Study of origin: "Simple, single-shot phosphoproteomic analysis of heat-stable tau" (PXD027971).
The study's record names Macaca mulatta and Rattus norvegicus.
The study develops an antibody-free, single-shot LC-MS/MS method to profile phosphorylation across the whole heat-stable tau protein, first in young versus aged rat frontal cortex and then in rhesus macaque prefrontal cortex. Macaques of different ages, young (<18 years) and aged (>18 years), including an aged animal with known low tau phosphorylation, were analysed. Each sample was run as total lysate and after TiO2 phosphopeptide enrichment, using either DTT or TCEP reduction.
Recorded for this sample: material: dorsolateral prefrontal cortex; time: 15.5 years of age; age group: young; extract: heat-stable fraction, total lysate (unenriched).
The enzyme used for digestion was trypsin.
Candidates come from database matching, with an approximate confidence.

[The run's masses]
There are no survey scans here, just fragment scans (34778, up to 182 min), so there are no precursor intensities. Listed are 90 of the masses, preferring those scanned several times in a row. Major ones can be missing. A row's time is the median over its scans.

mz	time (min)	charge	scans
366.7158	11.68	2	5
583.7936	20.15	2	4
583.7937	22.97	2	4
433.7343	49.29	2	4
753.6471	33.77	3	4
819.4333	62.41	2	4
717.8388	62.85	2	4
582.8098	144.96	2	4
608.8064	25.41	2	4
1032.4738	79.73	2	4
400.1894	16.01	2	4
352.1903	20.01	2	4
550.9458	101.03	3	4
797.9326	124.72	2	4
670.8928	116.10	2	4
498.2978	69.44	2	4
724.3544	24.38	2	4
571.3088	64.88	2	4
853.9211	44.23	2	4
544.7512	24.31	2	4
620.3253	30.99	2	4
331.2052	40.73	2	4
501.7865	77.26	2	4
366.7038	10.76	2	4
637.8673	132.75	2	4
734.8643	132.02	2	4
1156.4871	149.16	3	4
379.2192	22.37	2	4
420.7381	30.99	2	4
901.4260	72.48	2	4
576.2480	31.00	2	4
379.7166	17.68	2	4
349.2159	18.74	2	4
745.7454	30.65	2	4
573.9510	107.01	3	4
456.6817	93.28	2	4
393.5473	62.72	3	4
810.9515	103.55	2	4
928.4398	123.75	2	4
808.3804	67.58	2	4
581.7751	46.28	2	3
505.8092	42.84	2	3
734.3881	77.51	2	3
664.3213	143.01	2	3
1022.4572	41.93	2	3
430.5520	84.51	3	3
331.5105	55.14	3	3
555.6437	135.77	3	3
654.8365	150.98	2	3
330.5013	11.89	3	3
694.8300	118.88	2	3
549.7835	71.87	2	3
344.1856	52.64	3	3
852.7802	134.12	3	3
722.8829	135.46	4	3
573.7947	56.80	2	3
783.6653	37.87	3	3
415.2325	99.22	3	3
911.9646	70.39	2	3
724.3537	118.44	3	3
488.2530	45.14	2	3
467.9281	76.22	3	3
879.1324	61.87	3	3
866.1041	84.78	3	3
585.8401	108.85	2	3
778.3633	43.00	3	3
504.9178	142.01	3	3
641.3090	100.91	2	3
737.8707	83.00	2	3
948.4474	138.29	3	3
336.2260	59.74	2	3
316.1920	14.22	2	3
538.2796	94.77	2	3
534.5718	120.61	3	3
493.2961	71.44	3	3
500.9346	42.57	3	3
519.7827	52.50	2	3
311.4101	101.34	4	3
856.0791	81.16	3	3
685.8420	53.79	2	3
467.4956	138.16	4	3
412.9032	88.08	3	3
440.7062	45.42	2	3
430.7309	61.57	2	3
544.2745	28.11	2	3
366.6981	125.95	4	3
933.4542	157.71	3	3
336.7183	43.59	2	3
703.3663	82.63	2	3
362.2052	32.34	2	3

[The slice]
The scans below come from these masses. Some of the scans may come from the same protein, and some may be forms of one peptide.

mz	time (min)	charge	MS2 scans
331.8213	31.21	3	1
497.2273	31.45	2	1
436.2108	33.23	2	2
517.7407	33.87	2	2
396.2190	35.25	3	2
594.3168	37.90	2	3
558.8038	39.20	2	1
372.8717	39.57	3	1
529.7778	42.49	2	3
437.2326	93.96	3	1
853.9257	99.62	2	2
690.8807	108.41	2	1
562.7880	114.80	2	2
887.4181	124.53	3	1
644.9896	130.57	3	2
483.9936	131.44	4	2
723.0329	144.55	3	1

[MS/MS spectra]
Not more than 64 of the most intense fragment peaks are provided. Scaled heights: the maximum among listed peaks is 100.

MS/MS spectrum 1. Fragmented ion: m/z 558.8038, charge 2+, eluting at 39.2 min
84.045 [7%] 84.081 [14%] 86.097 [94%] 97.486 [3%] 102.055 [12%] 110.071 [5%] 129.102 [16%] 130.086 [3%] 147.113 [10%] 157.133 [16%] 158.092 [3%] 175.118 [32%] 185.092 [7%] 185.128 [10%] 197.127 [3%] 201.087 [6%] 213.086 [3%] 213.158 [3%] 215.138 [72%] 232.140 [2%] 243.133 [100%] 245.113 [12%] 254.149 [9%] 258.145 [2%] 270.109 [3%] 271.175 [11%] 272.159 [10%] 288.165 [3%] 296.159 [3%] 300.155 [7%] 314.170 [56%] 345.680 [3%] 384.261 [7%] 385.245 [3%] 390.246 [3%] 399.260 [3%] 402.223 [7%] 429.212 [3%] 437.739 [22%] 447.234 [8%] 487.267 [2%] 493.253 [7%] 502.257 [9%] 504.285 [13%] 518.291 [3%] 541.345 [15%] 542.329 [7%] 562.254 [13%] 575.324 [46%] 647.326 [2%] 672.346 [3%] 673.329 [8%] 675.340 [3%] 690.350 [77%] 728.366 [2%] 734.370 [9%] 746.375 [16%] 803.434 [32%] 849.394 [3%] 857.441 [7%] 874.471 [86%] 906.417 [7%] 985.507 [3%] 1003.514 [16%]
Peaks accounted for:
| m/z | ion |
|---|---|
| 147.113 | y1 +K |
| 390.246 | y3 +SR |
| 504.285 | y4 +N |
| 575.324 | y5 +A |
| 288.165 | y5^2 |
| 690.350 | y6 +D |
| 345.680 | y6^2 |
| 803.434 | y7 +L |
| 402.223 | y7^2 |
| 874.471 | y8 +A |
| 437.739 | y8^2 |
| 1003.514 | y9 +E |
| 502.257 | y9^2 |
| 243.133 | b2 +LE |
| 314.170 | b3 +A |
| 129.102 | y1-H2O |
| 130.086 | y1-NH3 |
| 672.346 | y6-H2O |
| 673.329 | y6-NH3 |
| 857.441 | y8-NH3 |
| 985.507 | y9-H2O |
| 493.253 | y9-H2O^2 |
| 296.159 | b3-H2O |
| 215.138 | a2 |
| 157.133 | int. AL-CO |
| 185.128 | int. AL |
| 201.087 | int. EA |
| 300.155 | int. ALD |
| 84.045 | immonium E-H2O |
| 84.081 | immonium K-NH3 |
| 86.097 | immonium L/I |
| 102.055 | immonium E |
ID: LEALDANSRK - confident
Probably mixed in: DPGDSEELTR (2+, m/z 559.75): y1 175.118, b2 213.086, b3 270.109, y4 518.291, y6 734.370, y7 849.394, y8 906.417

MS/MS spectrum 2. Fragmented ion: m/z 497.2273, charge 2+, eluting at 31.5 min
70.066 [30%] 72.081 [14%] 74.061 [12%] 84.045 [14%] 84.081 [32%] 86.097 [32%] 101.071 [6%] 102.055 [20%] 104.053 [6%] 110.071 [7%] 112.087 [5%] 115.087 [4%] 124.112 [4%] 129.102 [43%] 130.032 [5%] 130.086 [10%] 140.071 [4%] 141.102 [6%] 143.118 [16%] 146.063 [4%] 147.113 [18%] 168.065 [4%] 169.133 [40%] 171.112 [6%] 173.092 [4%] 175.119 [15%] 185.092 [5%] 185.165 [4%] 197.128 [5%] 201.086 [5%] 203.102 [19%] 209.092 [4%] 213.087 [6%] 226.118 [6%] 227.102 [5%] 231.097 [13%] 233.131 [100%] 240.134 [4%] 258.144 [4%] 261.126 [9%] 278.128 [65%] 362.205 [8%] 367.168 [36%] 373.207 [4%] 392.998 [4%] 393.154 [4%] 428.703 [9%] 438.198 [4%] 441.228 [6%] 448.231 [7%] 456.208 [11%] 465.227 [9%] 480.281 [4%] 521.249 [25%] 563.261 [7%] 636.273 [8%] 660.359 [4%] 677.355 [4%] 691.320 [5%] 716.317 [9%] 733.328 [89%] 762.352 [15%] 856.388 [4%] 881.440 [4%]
Peaks accounted for:
| m/z | ion |
|---|---|
| 175.119 | y1 +R |
| 278.128 | y2 +C |
| 393.154 | y3 +D |
| 521.249 | y4 +K |
| 636.273 | y5 +D |
| 733.328 | y6 +P |
| 367.168 | y6^2 |
| 261.126 | b2 +M(+15.99)L |
| 197.128 | b2-CH4SO |
| 233.131 | a2 |
| 465.227 | p-CH4SO^2 |
| 185.092 | int. PD-CO |
| 213.087 | int. PD |
| 456.208 | int. PDKD |
| 70.066 | immonium P |
| 84.081 | immonium K-NH3 |
| 86.097 | immonium L/I |
| 104.053 | immonium M |
| 112.087 | immonium R-NH3 |
ID: M(+15.99)LPDKDCR - confident

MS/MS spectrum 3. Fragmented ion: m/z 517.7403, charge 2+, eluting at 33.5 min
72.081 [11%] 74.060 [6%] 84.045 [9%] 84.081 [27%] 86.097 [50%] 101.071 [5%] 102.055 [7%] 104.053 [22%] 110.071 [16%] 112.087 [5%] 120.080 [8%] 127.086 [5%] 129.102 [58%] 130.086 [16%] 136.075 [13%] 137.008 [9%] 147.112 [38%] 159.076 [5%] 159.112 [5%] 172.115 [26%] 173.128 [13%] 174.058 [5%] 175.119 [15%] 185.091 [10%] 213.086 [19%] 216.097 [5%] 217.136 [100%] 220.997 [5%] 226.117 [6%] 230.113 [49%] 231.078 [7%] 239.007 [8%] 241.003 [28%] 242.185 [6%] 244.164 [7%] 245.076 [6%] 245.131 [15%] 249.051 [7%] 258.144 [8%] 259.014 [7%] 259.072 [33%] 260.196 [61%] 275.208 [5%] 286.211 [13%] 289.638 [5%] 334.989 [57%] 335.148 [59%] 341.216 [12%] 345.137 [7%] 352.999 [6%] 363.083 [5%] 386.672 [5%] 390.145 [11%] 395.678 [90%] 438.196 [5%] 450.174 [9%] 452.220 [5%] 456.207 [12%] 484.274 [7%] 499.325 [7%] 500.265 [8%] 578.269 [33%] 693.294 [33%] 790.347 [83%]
Peaks accounted for:
| m/z | ion |
|---|---|
| 175.119 | y1 +R |
| 335.148 | y2 +C(+57.02) |
| 450.174 | y3 +D |
| 578.269 | y4 +K |
| 289.638 | y4^2 |
| 693.294 | y5 +D |
| 790.347 | y6 +P |
| 395.678 | y6^2 |
| 452.220 | y7^2 +L |
| 245.131 | b2 +ML |
| 386.672 | y6-H2O^2 |
| 217.136 | a2 |
| 185.091 | int. PD-CO |
| 213.086 | int. PD |
| 456.207 | int. PDKD |
| 84.081 | immonium K-NH3 |
| 86.097 | immonium L/I |
| 104.053 | immonium M |
| 112.087 | immonium R-NH3 |
ID: MLPDKDC(+57.02)R - confident

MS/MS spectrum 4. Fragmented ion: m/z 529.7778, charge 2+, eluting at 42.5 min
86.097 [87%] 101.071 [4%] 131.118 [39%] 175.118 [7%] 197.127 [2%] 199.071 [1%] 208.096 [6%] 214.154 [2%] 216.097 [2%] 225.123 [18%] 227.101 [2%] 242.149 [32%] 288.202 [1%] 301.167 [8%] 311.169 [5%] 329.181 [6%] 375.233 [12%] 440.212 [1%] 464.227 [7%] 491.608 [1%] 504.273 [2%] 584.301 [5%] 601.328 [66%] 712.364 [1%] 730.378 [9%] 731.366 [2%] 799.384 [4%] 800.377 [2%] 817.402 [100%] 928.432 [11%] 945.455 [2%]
Peaks accounted for:
| m/z | ion |
|---|---|
| 175.118 | y1 +R |
| 288.202 | y2 +I |
| 375.233 | y3 +S |
| 504.273 | y4 +E |
| 601.328 | y5 +P |
| 301.167 | y5^2 |
| 817.402 | y7 +SE |
| 945.455 | y8 +Q |
| 242.149 | b2 +LQ |
| 329.181 | b3 +S |
| 584.301 | y5-NH3 |
| 712.364 | y6-H2O |
| 799.384 | y7-H2O |
| 800.377 | y7-NH3 |
| 928.432 | y8-NH3 |
| 464.227 | y8-H2O^2 |
| 225.123 | b2-NH3 |
| 311.169 | b3-H2O |
| 440.212 | b4-H2O |
| 214.154 | a2 |
| 216.097 | int. QS |
| 227.101 | int. EP |
| 86.097 | immonium L/I |
| 101.071 | immonium Q |
ID: LQSEPESIR - confident

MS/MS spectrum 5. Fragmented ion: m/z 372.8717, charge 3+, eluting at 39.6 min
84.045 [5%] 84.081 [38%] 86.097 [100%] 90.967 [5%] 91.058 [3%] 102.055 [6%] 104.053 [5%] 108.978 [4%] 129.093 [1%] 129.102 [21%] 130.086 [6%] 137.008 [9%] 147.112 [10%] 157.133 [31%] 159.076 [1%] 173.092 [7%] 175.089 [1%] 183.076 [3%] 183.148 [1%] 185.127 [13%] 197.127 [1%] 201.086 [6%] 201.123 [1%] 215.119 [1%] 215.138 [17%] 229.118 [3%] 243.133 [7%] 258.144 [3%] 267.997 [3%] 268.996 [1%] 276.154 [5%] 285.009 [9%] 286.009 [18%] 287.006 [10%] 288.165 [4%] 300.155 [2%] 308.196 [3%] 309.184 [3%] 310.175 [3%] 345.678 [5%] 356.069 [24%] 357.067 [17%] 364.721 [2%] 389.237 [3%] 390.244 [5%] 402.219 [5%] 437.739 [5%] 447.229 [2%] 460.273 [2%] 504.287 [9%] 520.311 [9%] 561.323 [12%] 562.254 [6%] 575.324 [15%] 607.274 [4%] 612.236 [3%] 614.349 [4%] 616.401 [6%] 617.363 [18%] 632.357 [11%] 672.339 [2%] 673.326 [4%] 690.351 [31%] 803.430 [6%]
Same neutral mass as scan 1, in a different charge state and at about the same time. The peaks in common include scan 1's y4, y5, y5^2, y6, y6^2, y7, y7^2 and y8^2.
Peaks accounted for:
| m/z | ion |
|---|---|
| 147.112 | y1 +K |
| 390.244 | y3 +SR |
| 504.287 | y4 +N |
| 575.324 | y5 +A |
| 288.165 | y5^2 |
| 690.351 | y6 +D |
| 345.678 | y6^2 |
| 803.430 | y7 +L |
| 402.219 | y7^2 |
| 437.739 | y8^2 +A |
| 243.133 | b2 +LE |
| 129.102 | y1-H2O |
| 130.086 | y1-NH3 |
| 672.339 | y6-H2O |
| 673.326 | y6-NH3 |
| 215.138 | a2 |
| 300.155 | int. ALD |
| 84.045 | immonium E-H2O |
| 84.081 | immonium K-NH3 |
| 86.097 | immonium L/I |
| 102.055 | immonium E |
ID: LEALDANSRK - confident

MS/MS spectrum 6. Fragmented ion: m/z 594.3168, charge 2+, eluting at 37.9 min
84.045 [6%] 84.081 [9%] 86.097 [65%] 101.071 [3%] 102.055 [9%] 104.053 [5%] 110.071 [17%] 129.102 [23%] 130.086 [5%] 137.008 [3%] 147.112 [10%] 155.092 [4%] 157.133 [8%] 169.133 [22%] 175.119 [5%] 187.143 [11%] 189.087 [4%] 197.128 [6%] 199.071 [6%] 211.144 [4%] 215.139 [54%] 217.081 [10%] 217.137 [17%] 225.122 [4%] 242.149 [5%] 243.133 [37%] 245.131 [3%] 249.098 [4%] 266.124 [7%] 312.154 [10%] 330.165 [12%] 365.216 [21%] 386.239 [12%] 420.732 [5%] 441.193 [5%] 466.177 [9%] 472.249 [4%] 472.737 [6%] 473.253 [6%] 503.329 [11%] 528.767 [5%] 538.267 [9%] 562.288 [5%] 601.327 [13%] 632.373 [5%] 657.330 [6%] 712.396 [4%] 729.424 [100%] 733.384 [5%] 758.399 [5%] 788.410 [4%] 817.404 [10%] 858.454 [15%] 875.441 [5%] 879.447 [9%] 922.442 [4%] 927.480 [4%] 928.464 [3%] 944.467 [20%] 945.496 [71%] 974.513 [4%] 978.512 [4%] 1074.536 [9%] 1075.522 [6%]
Peaks accounted for:
| m/z | ion |
|---|---|
| 147.112 | y1 +K |
| 503.329 | y4 +SIR |
| 632.373 | y5 +E |
| 729.424 | y6 +P |
| 365.216 | y6^2 |
| 945.496 | y8 +SE |
| 473.253 | y8^2 |
| 1074.536 | y9 +Q(+0.98) |
| 243.133 | b2 +LQ(+0.98) |
| 330.165 | b3 +S |
| 129.102 | y1-H2O |
| 130.086 | y1-NH3 |
| 712.396 | y6-NH3 |
| 420.732 | y7-H2O^2 |
| 927.480 | y8-H2O |
| 928.464 | y8-NH3 |
| 528.767 | y9-H2O^2 |
| 225.122 | b2-H2O |
| 312.154 | b3-H2O |
| 441.193 | b4-H2O |
| 215.139 | a2 |
| 189.087 | int. Q(+0.98)S-CO |
| 199.071 | int. Q(+0.98)S-H2O |
| 217.081 | int. Q(+0.98)S |
| 84.045 | immonium E-H2O |
| 84.081 | immonium K-NH3 |
| 86.097 | immonium L/I |
| 102.055 | immonium E |
ID: LQ(+0.98)SEPESIRK - confident

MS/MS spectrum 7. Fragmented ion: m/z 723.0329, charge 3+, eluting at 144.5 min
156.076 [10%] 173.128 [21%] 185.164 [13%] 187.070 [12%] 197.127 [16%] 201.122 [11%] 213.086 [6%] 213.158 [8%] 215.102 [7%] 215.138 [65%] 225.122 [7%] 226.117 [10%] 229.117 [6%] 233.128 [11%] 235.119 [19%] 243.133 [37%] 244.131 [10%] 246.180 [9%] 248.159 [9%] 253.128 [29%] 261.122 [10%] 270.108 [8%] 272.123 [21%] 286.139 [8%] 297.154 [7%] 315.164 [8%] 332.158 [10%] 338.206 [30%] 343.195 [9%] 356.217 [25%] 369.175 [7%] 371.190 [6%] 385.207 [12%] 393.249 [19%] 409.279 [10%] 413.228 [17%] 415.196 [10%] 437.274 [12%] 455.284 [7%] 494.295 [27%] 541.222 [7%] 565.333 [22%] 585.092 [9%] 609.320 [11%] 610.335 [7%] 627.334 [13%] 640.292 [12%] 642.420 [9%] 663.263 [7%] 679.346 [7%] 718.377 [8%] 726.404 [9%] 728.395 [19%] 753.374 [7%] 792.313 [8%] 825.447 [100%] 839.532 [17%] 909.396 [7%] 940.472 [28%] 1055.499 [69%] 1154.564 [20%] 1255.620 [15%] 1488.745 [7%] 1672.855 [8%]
Peaks accounted for:
| m/z | ion |
|---|---|
| 246.180 | y2 +VK |
| 393.249 | y3 +F |
| 197.127 | y3^2 |
| 494.295 | y4 +T |
| 565.333 | y5 +A |
| 728.395 | y6 +Y |
| 825.447 | y7 +P |
| 413.228 | y7^2 |
| 940.472 | y8 +D |
| 1055.499 | y9 +D |
| 1154.564 | y10 +V |
| 1255.620 | y11 +T |
| 243.133 | b2 +EI |
| 356.217 | b3 +L |
| 455.284 | b4 +V |
| 627.334 | b6 +GD |
| 726.404 | b7 +V |
| 225.122 | b2-H2O |
| 338.206 | b3-H2O |
| 437.274 | b4-H2O |
| 609.320 | b6-H2O |
| 215.138 | a2 |
| 173.128 | int. TV-CO |
| 185.164 | int. LV-CO |
| 187.070 | int. GQ(+0.98) |
| 201.122 | int. TV |
| 213.086 | int. DP |
| 213.158 | int. LV |
| 215.102 | int. DV |
| 233.128 | int. PY-CO |
| 261.122 | int. PY |
| 272.123 | int. VGD |
| 286.139 | int. VGQ(+0.98) |
| 332.158 | int. PYA |
| 371.190 | int. VGDV |
| 385.207 | int. LVGD |
| 679.346 | int. PYATFV |
ID: EILVGDVGQ(+0.98)TVDDPYATFVK - possible; or EILVGDVGQTVDDPYATFVK with an M+1 precursor - possible
Either deamidation, or the instrument picked a heavier isotope.

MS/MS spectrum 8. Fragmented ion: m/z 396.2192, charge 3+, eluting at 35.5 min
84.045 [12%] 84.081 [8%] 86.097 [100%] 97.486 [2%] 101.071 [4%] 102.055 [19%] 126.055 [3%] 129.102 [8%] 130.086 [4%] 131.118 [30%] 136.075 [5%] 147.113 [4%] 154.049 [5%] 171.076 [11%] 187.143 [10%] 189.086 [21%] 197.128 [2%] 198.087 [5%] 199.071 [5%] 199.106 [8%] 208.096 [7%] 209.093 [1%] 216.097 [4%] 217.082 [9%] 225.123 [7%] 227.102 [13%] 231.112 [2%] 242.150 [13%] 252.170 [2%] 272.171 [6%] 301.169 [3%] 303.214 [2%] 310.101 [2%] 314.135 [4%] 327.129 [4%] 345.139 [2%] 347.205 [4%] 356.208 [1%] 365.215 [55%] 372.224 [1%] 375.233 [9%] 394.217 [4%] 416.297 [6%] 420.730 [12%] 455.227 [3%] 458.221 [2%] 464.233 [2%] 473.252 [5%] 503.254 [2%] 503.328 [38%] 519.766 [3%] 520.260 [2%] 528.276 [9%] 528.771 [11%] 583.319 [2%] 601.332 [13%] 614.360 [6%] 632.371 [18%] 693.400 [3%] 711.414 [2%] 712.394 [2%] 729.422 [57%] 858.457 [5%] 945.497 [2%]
Relative to scan 6, the neutral mass is about 0.98 Da lighter. The peaks in common include scan 6's y1, y4, y5, y6, y6^2, y8 and y8^2. Moved by the same mass: that scan's b2 to 242.150.
Peaks accounted for:
| m/z | ion |
|---|---|
| 147.113 | y1 +K |
| 303.214 | y2 +R |
| 416.297 | y3 +I |
| 503.328 | y4 +S |
| 252.170 | y4^2 |
| 632.371 | y5 +E |
| 729.422 | y6 +P |
| 365.215 | y6^2 |
| 858.457 | y7 +E |
| 945.497 | y8 +S |
| 473.252 | y8^2 |
| 242.150 | b2 +LQ |
| 458.221 | b4 +SE |
| 129.102 | y1-H2O |
| 130.086 | y1-NH3 |
| 614.360 | y5-H2O |
| 711.414 | y6-H2O |
| 712.394 | y6-NH3 |
| 356.208 | y6-H2O^2 |
| 420.730 | y7-H2O^2 |
| 528.276 | y9-H2O^2 |
| 528.771 | y9-NH3^2 |
| 225.123 | b2-NH3 |
| 189.086 | int. SE-CO |
| 198.087 | int. QS-H2O |
| 199.071 | int. SE-H2O |
| 199.106 | int. EP-CO |
| 209.093 | int. EP-H2O |
| 216.097 | int. QS |
| 217.082 | int. SE |
| 227.102 | int. EP |
| 314.135 | int. SEP |
| 327.129 | int. QSE-H2O |
| 345.139 | int. QSE |
| 583.319 | int. PESIR |
| 84.045 | immonium E-H2O |
| 84.081 | immonium K-NH3 |
| 86.097 | immonium L/I |
| 101.071 | immonium Q |
| 102.055 | immonium E |
ID: LQSEPESIRK - confident

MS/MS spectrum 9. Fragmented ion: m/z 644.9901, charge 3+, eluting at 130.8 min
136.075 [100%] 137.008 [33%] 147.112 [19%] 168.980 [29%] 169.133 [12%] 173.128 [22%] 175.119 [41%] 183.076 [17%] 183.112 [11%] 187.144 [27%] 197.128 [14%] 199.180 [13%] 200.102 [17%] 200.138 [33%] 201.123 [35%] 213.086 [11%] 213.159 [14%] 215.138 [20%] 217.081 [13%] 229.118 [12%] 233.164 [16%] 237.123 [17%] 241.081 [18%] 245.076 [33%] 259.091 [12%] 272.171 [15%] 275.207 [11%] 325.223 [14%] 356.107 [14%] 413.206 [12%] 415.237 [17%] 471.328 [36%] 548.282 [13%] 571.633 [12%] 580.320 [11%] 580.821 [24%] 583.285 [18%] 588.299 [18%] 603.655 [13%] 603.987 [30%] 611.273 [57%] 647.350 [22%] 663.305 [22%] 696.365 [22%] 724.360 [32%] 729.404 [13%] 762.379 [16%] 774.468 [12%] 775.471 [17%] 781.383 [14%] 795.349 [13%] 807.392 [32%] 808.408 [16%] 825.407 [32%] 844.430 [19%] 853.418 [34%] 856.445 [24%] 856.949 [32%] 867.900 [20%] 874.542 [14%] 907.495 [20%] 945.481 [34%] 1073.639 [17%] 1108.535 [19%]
Peaks accounted for:
| m/z | ion |
|---|---|
| 147.112 | y1 +K |
| 275.207 | y2 +K |
| 471.328 | y4 +PV |
| 729.404 | y6 +EE |
| 844.430 | y7 +D |
| 945.481 | y8 +T |
| 1108.535 | y9 +Y |
| 611.273 | b5 |
| 724.360 | b6 +I |
| 825.407 | b7 +T |
| 413.206 | b7^2 |
| 807.392 | b7-H2O |
| 696.365 | a6 |
| 325.223 | int. PVK |
| 136.075 | immonium Y |
ID: RGFCFITYTDEEPVKK - confident

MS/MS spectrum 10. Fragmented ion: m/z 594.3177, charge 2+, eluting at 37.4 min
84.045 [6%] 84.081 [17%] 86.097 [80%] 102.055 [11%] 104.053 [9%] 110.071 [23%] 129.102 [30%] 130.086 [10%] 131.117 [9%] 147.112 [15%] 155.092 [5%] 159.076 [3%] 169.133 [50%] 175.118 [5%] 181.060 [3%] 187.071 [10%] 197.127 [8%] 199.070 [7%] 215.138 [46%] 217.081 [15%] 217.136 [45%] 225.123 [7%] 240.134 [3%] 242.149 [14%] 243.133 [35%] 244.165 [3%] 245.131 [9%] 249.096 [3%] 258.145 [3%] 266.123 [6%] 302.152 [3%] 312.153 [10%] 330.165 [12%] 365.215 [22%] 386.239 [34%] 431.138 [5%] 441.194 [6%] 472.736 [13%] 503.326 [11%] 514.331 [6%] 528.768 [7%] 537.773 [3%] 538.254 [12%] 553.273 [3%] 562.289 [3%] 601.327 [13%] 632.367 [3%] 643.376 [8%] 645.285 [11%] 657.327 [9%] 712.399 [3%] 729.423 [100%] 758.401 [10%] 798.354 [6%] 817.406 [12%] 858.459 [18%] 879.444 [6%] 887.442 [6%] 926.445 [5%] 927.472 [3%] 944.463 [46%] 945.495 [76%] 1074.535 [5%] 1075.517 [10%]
Same precursor as scan 6. The peaks in common include that scan's b3, y1, y4, y5, y6, y6^2, y8 and y9.
Peaks accounted for:
| m/z | ion |
|---|---|
| 147.112 | y1 +K |
| 503.326 | y4 +SIR |
| 632.367 | y5 +E |
| 729.423 | y6 +P |
| 365.215 | y6^2 |
| 858.459 | y7 +E |
| 945.495 | y8 +S |
| 1074.535 | y9 +Q(+0.98) |
| 537.773 | y9^2 |
| 243.133 | b2 +LQ(+0.98) |
| 330.165 | b3 +S |
| 129.102 | y1-H2O |
| 130.086 | y1-NH3 |
| 712.399 | y6-NH3 |
| 528.768 | y9-H2O^2 |
| 225.123 | b2-H2O |
| 312.153 | b3-H2O |
| 441.194 | b4-H2O |
| 538.254 | b5-H2O |
| 215.138 | a2 |
| 199.070 | int. Q(+0.98)S-H2O |
| 217.081 | int. Q(+0.98)S |
| 84.045 | immonium E-H2O |
| 84.081 | immonium K-NH3 |
| 86.097 | immonium L/I |
| 102.055 | immonium E |
ID: LQ(+0.98)SEPESIRK - confident

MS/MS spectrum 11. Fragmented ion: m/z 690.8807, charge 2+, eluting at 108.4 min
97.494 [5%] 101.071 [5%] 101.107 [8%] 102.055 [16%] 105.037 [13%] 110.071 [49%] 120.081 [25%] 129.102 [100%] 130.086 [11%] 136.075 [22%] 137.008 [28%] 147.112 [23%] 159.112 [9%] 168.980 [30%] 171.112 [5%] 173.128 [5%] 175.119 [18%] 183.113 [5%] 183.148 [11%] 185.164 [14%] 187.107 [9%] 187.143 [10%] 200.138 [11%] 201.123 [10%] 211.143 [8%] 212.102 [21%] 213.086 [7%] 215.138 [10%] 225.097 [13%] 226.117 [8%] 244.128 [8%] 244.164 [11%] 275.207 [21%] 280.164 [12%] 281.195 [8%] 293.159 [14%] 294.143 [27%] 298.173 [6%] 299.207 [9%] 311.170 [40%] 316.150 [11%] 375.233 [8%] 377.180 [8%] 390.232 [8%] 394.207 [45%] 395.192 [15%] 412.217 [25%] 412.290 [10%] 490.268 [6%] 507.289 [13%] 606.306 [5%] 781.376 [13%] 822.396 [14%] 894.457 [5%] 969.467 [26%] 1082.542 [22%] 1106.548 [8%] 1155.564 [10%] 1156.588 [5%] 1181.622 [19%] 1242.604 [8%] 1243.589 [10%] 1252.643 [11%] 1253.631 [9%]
Peaks accounted for:
| m/z | ion |
|---|---|
| 147.112 | y1 +K |
| 275.207 | y2 +K |
| 390.232 | y3 +D |
| 606.306 | y5 +SE |
| 822.396 | y7 +CL |
| 969.467 | y8 +F |
| 1082.542 | y9 +L |
| 1181.622 | y10 +V |
| 1252.643 | y11 +A |
| 200.138 | b2 +KA |
| 299.207 | b3 +V |
| 412.290 | b4 +L |
| 1106.548 | b10 |
| 129.102 | y1-H2O |
| 130.086 | y1-NH3 |
| 183.113 | b2-NH3 |
| 281.195 | b3-H2O |
| 101.107 | a1 |
| 102.055 | immonium E |
| 120.081 | immonium F |
ID: KAVLFCLSEDKK - confident

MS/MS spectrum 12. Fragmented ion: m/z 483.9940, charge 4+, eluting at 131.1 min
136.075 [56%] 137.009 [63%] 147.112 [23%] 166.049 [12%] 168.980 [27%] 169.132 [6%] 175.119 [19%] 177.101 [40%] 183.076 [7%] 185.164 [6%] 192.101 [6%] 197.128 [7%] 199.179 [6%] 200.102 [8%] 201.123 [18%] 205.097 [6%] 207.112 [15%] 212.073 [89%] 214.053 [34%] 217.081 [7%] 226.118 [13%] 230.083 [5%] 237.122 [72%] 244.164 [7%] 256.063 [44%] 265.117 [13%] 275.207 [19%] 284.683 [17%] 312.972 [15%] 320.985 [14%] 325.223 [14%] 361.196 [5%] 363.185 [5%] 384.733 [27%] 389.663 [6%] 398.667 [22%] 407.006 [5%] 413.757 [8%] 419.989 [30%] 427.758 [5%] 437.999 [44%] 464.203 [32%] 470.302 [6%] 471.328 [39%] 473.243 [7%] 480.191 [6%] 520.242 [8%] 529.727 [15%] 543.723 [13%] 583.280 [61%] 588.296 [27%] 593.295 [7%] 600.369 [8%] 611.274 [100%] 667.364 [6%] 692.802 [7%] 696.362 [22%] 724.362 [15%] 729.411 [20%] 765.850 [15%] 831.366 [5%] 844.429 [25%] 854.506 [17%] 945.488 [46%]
Same neutral mass as scan 9, in a different charge state and at about the same time. Recurring here: that scan's b5, b6, y1, y2, y4, y6, y7 and y8.
Peaks accounted for:
| m/z | ion |
|---|---|
| 147.112 | y1 +K |
| 275.207 | y2 +K |
| 471.328 | y4 +PV |
| 600.369 | y5 +E |
| 729.411 | y6 +E |
| 844.429 | y7 +D |
| 945.488 | y8 +T |
| 473.243 | y8^2 |
| 361.196 | b3 +RGF |
| 464.203 | b4 +C |
| 611.274 | b5 +F |
| 724.362 | b6 +I |
| 583.280 | a5 |
| 696.362 | a6 |
| 325.223 | int. PVK |
| 136.075 | immonium Y |
ID: RGFCFITYTDEEPVKK - confident

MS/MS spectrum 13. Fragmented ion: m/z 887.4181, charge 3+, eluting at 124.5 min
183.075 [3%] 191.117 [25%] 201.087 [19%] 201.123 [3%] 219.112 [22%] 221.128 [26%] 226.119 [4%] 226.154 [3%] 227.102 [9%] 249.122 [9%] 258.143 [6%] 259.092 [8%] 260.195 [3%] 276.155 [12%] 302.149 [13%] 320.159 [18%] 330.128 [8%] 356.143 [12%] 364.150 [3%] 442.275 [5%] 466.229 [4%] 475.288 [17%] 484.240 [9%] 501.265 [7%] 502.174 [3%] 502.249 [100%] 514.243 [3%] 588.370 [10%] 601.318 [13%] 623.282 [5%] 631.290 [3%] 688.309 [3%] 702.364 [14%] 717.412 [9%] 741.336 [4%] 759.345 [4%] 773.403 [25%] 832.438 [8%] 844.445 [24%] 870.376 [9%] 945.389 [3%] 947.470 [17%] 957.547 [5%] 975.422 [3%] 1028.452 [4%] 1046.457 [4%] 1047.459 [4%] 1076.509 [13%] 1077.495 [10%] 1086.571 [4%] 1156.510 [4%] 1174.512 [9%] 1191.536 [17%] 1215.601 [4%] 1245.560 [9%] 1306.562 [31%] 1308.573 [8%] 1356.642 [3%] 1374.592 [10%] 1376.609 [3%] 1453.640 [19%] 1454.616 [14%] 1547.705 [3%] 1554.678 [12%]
Peaks accounted for:
| m/z | ion |
|---|---|
| 276.155 | y2 +EK |
| 601.318 | y5 +VPQ(+0.98) |
| 702.364 | y6 +T |
| 773.403 | y7 +A |
| 844.445 | y8 +A |
| 1086.571 | y10 +EL |
| 1215.601 | y11 +E |
| 502.249 | b5 |
| 631.290 | b6 +E |
| 688.309 | b7 +G |
| 759.345 | b8 +A |
| 975.422 | b10 +ES |
| 1046.457 | b11 +A |
| 1174.512 | b12 +Q |
| 1245.560 | b13 +A |
| 1374.592 | b14 +E |
| 258.143 | y2-H2O |
| 484.240 | b5-H2O |
| 741.336 | b8-H2O |
| 870.376 | b9-H2O |
| 1028.452 | b11-H2O |
| 1156.510 | b12-H2O |
| 330.128 | int. EAE |
| 356.143 | int. PQ(+0.98)E |
| 1047.459 | b11 M+1 |
ID: IGTETEGAESAQAEAEELAATVPQ(+0.98)EK - confident

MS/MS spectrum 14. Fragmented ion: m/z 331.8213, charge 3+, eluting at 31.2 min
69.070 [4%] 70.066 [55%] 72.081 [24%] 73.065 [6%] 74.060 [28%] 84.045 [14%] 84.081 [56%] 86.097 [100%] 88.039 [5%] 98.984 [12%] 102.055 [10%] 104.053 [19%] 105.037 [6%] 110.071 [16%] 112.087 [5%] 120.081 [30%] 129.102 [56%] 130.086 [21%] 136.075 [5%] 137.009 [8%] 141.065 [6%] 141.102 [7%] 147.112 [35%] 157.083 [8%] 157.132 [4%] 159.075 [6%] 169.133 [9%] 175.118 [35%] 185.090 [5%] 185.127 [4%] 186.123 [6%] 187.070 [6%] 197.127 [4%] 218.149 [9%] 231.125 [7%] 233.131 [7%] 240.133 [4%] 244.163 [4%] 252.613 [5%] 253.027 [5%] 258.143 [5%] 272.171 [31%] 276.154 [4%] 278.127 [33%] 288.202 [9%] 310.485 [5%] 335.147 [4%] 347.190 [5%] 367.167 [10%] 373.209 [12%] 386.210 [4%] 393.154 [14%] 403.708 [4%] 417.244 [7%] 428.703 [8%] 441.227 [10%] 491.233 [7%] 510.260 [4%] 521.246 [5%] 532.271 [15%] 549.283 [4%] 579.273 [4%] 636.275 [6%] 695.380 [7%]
The same neutral mass as scan 2, at another charge and at about the same time. Recurring here: scan 2's y1, y2, y3, y4, y5 and y6^2.
Peaks accounted for:
| m/z | ion |
|---|---|
| 175.118 | y1 +R |
| 278.127 | y2 +C |
| 393.154 | y3 +D |
| 521.246 | y4 +K |
| 636.275 | y5 +D |
| 367.167 | y6^2 +P |
| 252.613 | y4-NH3^2 |
| 197.127 | b2-CH4SO |
| 233.131 | a2 |
| 310.485 | p-CH4SO^3 |
| 70.066 | immonium P |
| 84.081 | immonium K-NH3 |
| 86.097 | immonium L/I |
| 88.039 | immonium D |
| 104.053 | immonium M |
| 112.087 | immonium R-NH3 |
ID: M(+15.99)LPDKDCR - confident

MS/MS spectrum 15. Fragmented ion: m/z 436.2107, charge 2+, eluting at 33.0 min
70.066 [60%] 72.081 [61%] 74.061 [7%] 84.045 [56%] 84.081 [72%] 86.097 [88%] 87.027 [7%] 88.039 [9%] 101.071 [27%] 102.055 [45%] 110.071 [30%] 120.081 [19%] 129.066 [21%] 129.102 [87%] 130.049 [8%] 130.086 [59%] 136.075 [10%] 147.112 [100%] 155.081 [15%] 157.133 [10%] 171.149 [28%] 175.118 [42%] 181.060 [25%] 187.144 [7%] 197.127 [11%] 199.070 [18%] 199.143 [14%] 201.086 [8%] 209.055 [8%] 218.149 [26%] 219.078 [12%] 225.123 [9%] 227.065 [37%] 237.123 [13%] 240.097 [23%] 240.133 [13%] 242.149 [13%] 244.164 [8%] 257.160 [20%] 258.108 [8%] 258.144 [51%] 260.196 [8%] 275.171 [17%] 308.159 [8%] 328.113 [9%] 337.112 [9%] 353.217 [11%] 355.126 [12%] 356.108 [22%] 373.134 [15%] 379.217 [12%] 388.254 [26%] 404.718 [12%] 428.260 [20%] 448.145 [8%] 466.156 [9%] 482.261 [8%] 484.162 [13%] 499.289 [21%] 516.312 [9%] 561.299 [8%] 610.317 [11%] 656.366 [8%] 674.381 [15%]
Peaks accounted for:
| m/z | ion |
|---|---|
| 147.112 | y1 +K |
| 275.171 | y2 +Q |
| 388.254 | y3 +L |
| 516.312 | y4 +Q |
| 227.065 | b2 +(-17.03)-QD |
| 356.108 | b3 +E |
| 484.162 | b4 +Q |
| 129.102 | y1-H2O |
| 130.086 | y1-NH3 |
| 257.160 | y2-H2O |
| 258.144 | y2-NH3 |
| 499.289 | y4-NH3 |
| 209.055 | b2-H2O |
| 466.156 | b4-H2O |
| 84.045 | a1 |
| 199.070 | a2 |
| 328.113 | a3 |
| 355.126 | int. DEQ-H2O |
| 373.134 | int. DEQ |
| 84.081 | immonium K-NH3 |
| 86.097 | immonium L/I |
| 88.039 | immonium D |
| 101.071 | immonium Q |
| 102.055 | immonium E |
ID: (-17.03)-QDEQLQK - confident

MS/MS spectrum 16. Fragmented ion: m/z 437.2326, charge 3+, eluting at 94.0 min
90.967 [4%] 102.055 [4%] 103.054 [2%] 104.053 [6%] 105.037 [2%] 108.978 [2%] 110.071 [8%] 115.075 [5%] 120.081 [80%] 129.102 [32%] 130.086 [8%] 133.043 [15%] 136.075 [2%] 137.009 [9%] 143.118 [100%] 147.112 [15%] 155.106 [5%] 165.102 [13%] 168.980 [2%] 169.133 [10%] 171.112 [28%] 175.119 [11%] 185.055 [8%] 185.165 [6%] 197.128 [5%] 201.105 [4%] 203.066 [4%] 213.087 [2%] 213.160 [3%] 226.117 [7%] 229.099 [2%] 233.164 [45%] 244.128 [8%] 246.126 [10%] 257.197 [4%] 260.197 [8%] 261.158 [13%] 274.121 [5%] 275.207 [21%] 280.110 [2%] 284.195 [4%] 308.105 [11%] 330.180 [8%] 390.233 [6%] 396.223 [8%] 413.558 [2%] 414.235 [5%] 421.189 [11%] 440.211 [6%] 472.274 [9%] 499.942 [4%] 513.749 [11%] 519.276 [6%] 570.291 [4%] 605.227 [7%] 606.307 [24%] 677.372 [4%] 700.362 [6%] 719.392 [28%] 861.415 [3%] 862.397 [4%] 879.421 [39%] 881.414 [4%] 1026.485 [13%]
Compared with scan 11, the neutral mass is about 71.07 Da lighter. Shared peaks include that scan's y1, y2, y3 and y5.
Peaks accounted for:
| m/z | ion |
|---|---|
| 147.112 | y1 +K |
| 275.207 | y2 +K |
| 390.233 | y3 +D |
| 519.276 | y4 +E |
| 606.307 | y5 +S |
| 719.392 | y6 +L |
| 879.421 | y7 +C(+57.02) |
| 440.211 | y7^2 |
| 1026.485 | y8 +F |
| 513.749 | y8^2 |
| 570.291 | y9^2 +L |
| 171.112 | b2 +AV |
| 284.195 | b3 +L |
| 129.102 | y1-H2O |
| 130.086 | y1-NH3 |
| 257.197 | y2-H2O |
| 861.415 | y7-H2O |
| 862.397 | y7-NH3 |
| 143.118 | a2 |
| 185.165 | int. VL-CO |
| 213.160 | int. VL |
| 233.164 | int. LF-CO |
| 244.128 | int. DK |
| 246.126 | int. C(+57.02)L-CO |
| 261.158 | int. LF |
| 274.121 | int. C(+57.02)L |
| 280.110 | int. FC(+57.02)-CO |
| 308.105 | int. FC(+57.02) |
| 421.189 | int. LFC(+57.02) |
| 102.055 | immonium E |
| 120.081 | immonium F |
| 133.043 | immonium C(cam) |
ID: AVLFC(+57.02)LSEDKK - confident

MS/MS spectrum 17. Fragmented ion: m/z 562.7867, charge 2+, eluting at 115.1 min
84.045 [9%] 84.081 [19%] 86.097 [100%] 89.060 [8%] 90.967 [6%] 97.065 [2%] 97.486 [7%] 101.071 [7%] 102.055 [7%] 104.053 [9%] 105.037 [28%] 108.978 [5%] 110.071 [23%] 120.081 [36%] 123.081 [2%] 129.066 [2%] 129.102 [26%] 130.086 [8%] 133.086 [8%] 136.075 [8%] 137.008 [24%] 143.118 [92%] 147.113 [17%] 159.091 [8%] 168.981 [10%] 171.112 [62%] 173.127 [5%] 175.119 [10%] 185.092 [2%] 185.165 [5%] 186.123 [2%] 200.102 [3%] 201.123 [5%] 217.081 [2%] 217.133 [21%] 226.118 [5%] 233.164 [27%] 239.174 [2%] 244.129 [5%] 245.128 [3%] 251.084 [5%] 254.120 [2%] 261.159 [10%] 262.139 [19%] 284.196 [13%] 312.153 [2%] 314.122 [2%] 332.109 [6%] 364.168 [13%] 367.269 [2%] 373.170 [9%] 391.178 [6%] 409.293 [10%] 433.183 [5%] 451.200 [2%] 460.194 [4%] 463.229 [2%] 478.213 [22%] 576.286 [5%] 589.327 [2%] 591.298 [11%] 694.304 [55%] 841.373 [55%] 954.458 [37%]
Compared with scan 16, the neutral mass is about 185.12 Da lighter. Shared peaks include scan 16's b2, b3 and y1. Moved by the same mass: that scan's y7 to 694.304 (y6 here), y8 to 841.373 (y7 here).
Peaks accounted for:
| m/z | ion |
|---|---|
| 147.113 | y1 +K |
| 262.139 | y2 +D |
| 391.178 | y3 +E |
| 478.213 | y4 +S |
| 591.298 | y5 +L |
| 694.304 | y6 +C |
| 841.373 | y7 +F |
| 954.458 | y8 +L |
| 171.112 | b2 +AV |
| 284.196 | b3 +L |
| 129.102 | y1-H2O |
| 130.086 | y1-NH3 |
| 244.129 | y2-H2O |
| 373.170 | y3-H2O |
| 143.118 | a2 |
| 173.127 | int. LS-CO |
| 201.123 | int. LS |
| 217.081 | int. SE |
| 233.164 | int. LF-CO |
| 251.084 | int. FC |
| 261.159 | int. LF |
| 332.109 | int. SED |
| 364.168 | int. LFC |
| 451.200 | int. FCLS |
| 84.045 | immonium E-H2O |
| 84.081 | immonium K-NH3 |
| 86.097 | immonium L/I |
| 102.055 | immonium E |
| 120.081 | immonium F |
ID: AVLFCLSEDK - confident

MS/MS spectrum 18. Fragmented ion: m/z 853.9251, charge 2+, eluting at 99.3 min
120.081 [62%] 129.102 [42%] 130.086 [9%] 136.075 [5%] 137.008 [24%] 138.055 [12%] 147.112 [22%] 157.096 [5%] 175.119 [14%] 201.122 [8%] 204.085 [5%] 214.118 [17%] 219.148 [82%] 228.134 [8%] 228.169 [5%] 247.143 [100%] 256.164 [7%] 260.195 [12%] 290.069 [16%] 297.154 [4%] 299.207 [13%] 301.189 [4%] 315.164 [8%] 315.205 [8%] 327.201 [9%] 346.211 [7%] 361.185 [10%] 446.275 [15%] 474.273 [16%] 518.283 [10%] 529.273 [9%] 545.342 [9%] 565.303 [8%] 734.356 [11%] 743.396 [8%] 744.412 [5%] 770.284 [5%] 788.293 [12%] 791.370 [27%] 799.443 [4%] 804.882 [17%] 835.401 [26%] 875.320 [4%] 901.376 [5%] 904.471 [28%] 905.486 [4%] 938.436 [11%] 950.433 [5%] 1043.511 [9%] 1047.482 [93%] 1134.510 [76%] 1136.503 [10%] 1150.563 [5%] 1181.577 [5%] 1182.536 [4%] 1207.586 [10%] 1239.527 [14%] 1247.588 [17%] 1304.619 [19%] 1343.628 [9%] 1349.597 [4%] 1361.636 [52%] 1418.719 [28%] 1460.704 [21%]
Peaks accounted for:
| m/z | ion |
|---|---|
| 147.112 | y1 +K |
| 260.195 | y2 +I |
| 518.283 | y4 +EQ(+0.98) |
| 734.356 | y6 +SE |
| 835.401 | y7 +T |
| 950.433 | y8 +D |
| 1047.482 | y9 +P |
| 1134.510 | y10 +S |
| 1247.588 | y11 +L |
| 1304.619 | y12 +G |
| 1361.636 | y13 +G |
| 1460.704 | y14 +V |
| 247.143 | b2 +VF |
| 346.211 | b3 +V |
| 129.102 | y1-H2O |
| 130.086 | y1-NH3 |
| 1343.628 | y13-H2O |
| 219.148 | a2 |
| 157.096 | int. VG |
| 201.122 | int. LS |
| 214.118 | int. VGG |
| 228.134 | int. GGL |
| 315.164 | int. GGLS |
| 327.201 | int. VGGL |
| 361.185 | int. FVGG |
| 120.081 | immonium F |
ID: VFVGGLSPDTSEEQ(+0.98)IK - confident

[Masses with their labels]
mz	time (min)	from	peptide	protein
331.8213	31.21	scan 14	M(+15.99)LPDKDCR	CFL1
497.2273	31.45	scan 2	M(+15.99)LPDKDCR	CFL1
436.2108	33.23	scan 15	(-17.03)-QDEQLQK	CLTA
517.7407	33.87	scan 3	MLPDKDC(+57.02)R	CFL1
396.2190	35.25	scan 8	LQSEPESIRK	CLTA
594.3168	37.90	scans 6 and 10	LQ(+0.98)SEPESIRK	CLTA
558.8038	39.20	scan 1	LEALDANSRK	CLTA
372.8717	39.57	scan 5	LEALDANSRK	CLTA
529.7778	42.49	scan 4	LQSEPESIR	CLTA
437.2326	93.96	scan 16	AVLFC(+57.02)LSEDKK	CFL1
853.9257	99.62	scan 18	VFVGGLSPDTSEEQ(+0.98)IK	HNRNPDL
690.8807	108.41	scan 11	KAVLFCLSEDKK	CFL1
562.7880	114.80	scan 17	AVLFCLSEDK	CFL1
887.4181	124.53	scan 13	IGTETEGAESAQAEAEELAATVPQ(+0.98)EK	AMPH
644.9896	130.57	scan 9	RGFCFITYTDEEPVKK	HNRNPDL
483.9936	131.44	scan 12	RGFCFITYTDEEPVKK	HNRNPDL
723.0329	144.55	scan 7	EILVGDVGQ(+0.98)TVDDPYATFVK (uncertain)	CFL1

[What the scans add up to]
- Scans 1, 4, 5, 6, 8, 10 and 15: 4 peptides of Clathrin light chain (CLTA, A0A1D5RAM5). These scans cover residues 103-112, 121-130 and 150-156 of its 248 residues.
- Scans 2, 3, 7, 11, 14, 16 and 17: 5 peptides of Cofilin 1 (CFL1, A0A1D5RAM4). These scans cover residues 45-56 and 65-92 of its 177 residues.
- Scans 9, 12 and 18: 2 peptides of Heterogeneous nuclear ribonucleoprotein D-like (HNRNPDL, H9ESS0). These scans cover residues 235-250 and 274-289 of its 420 residues.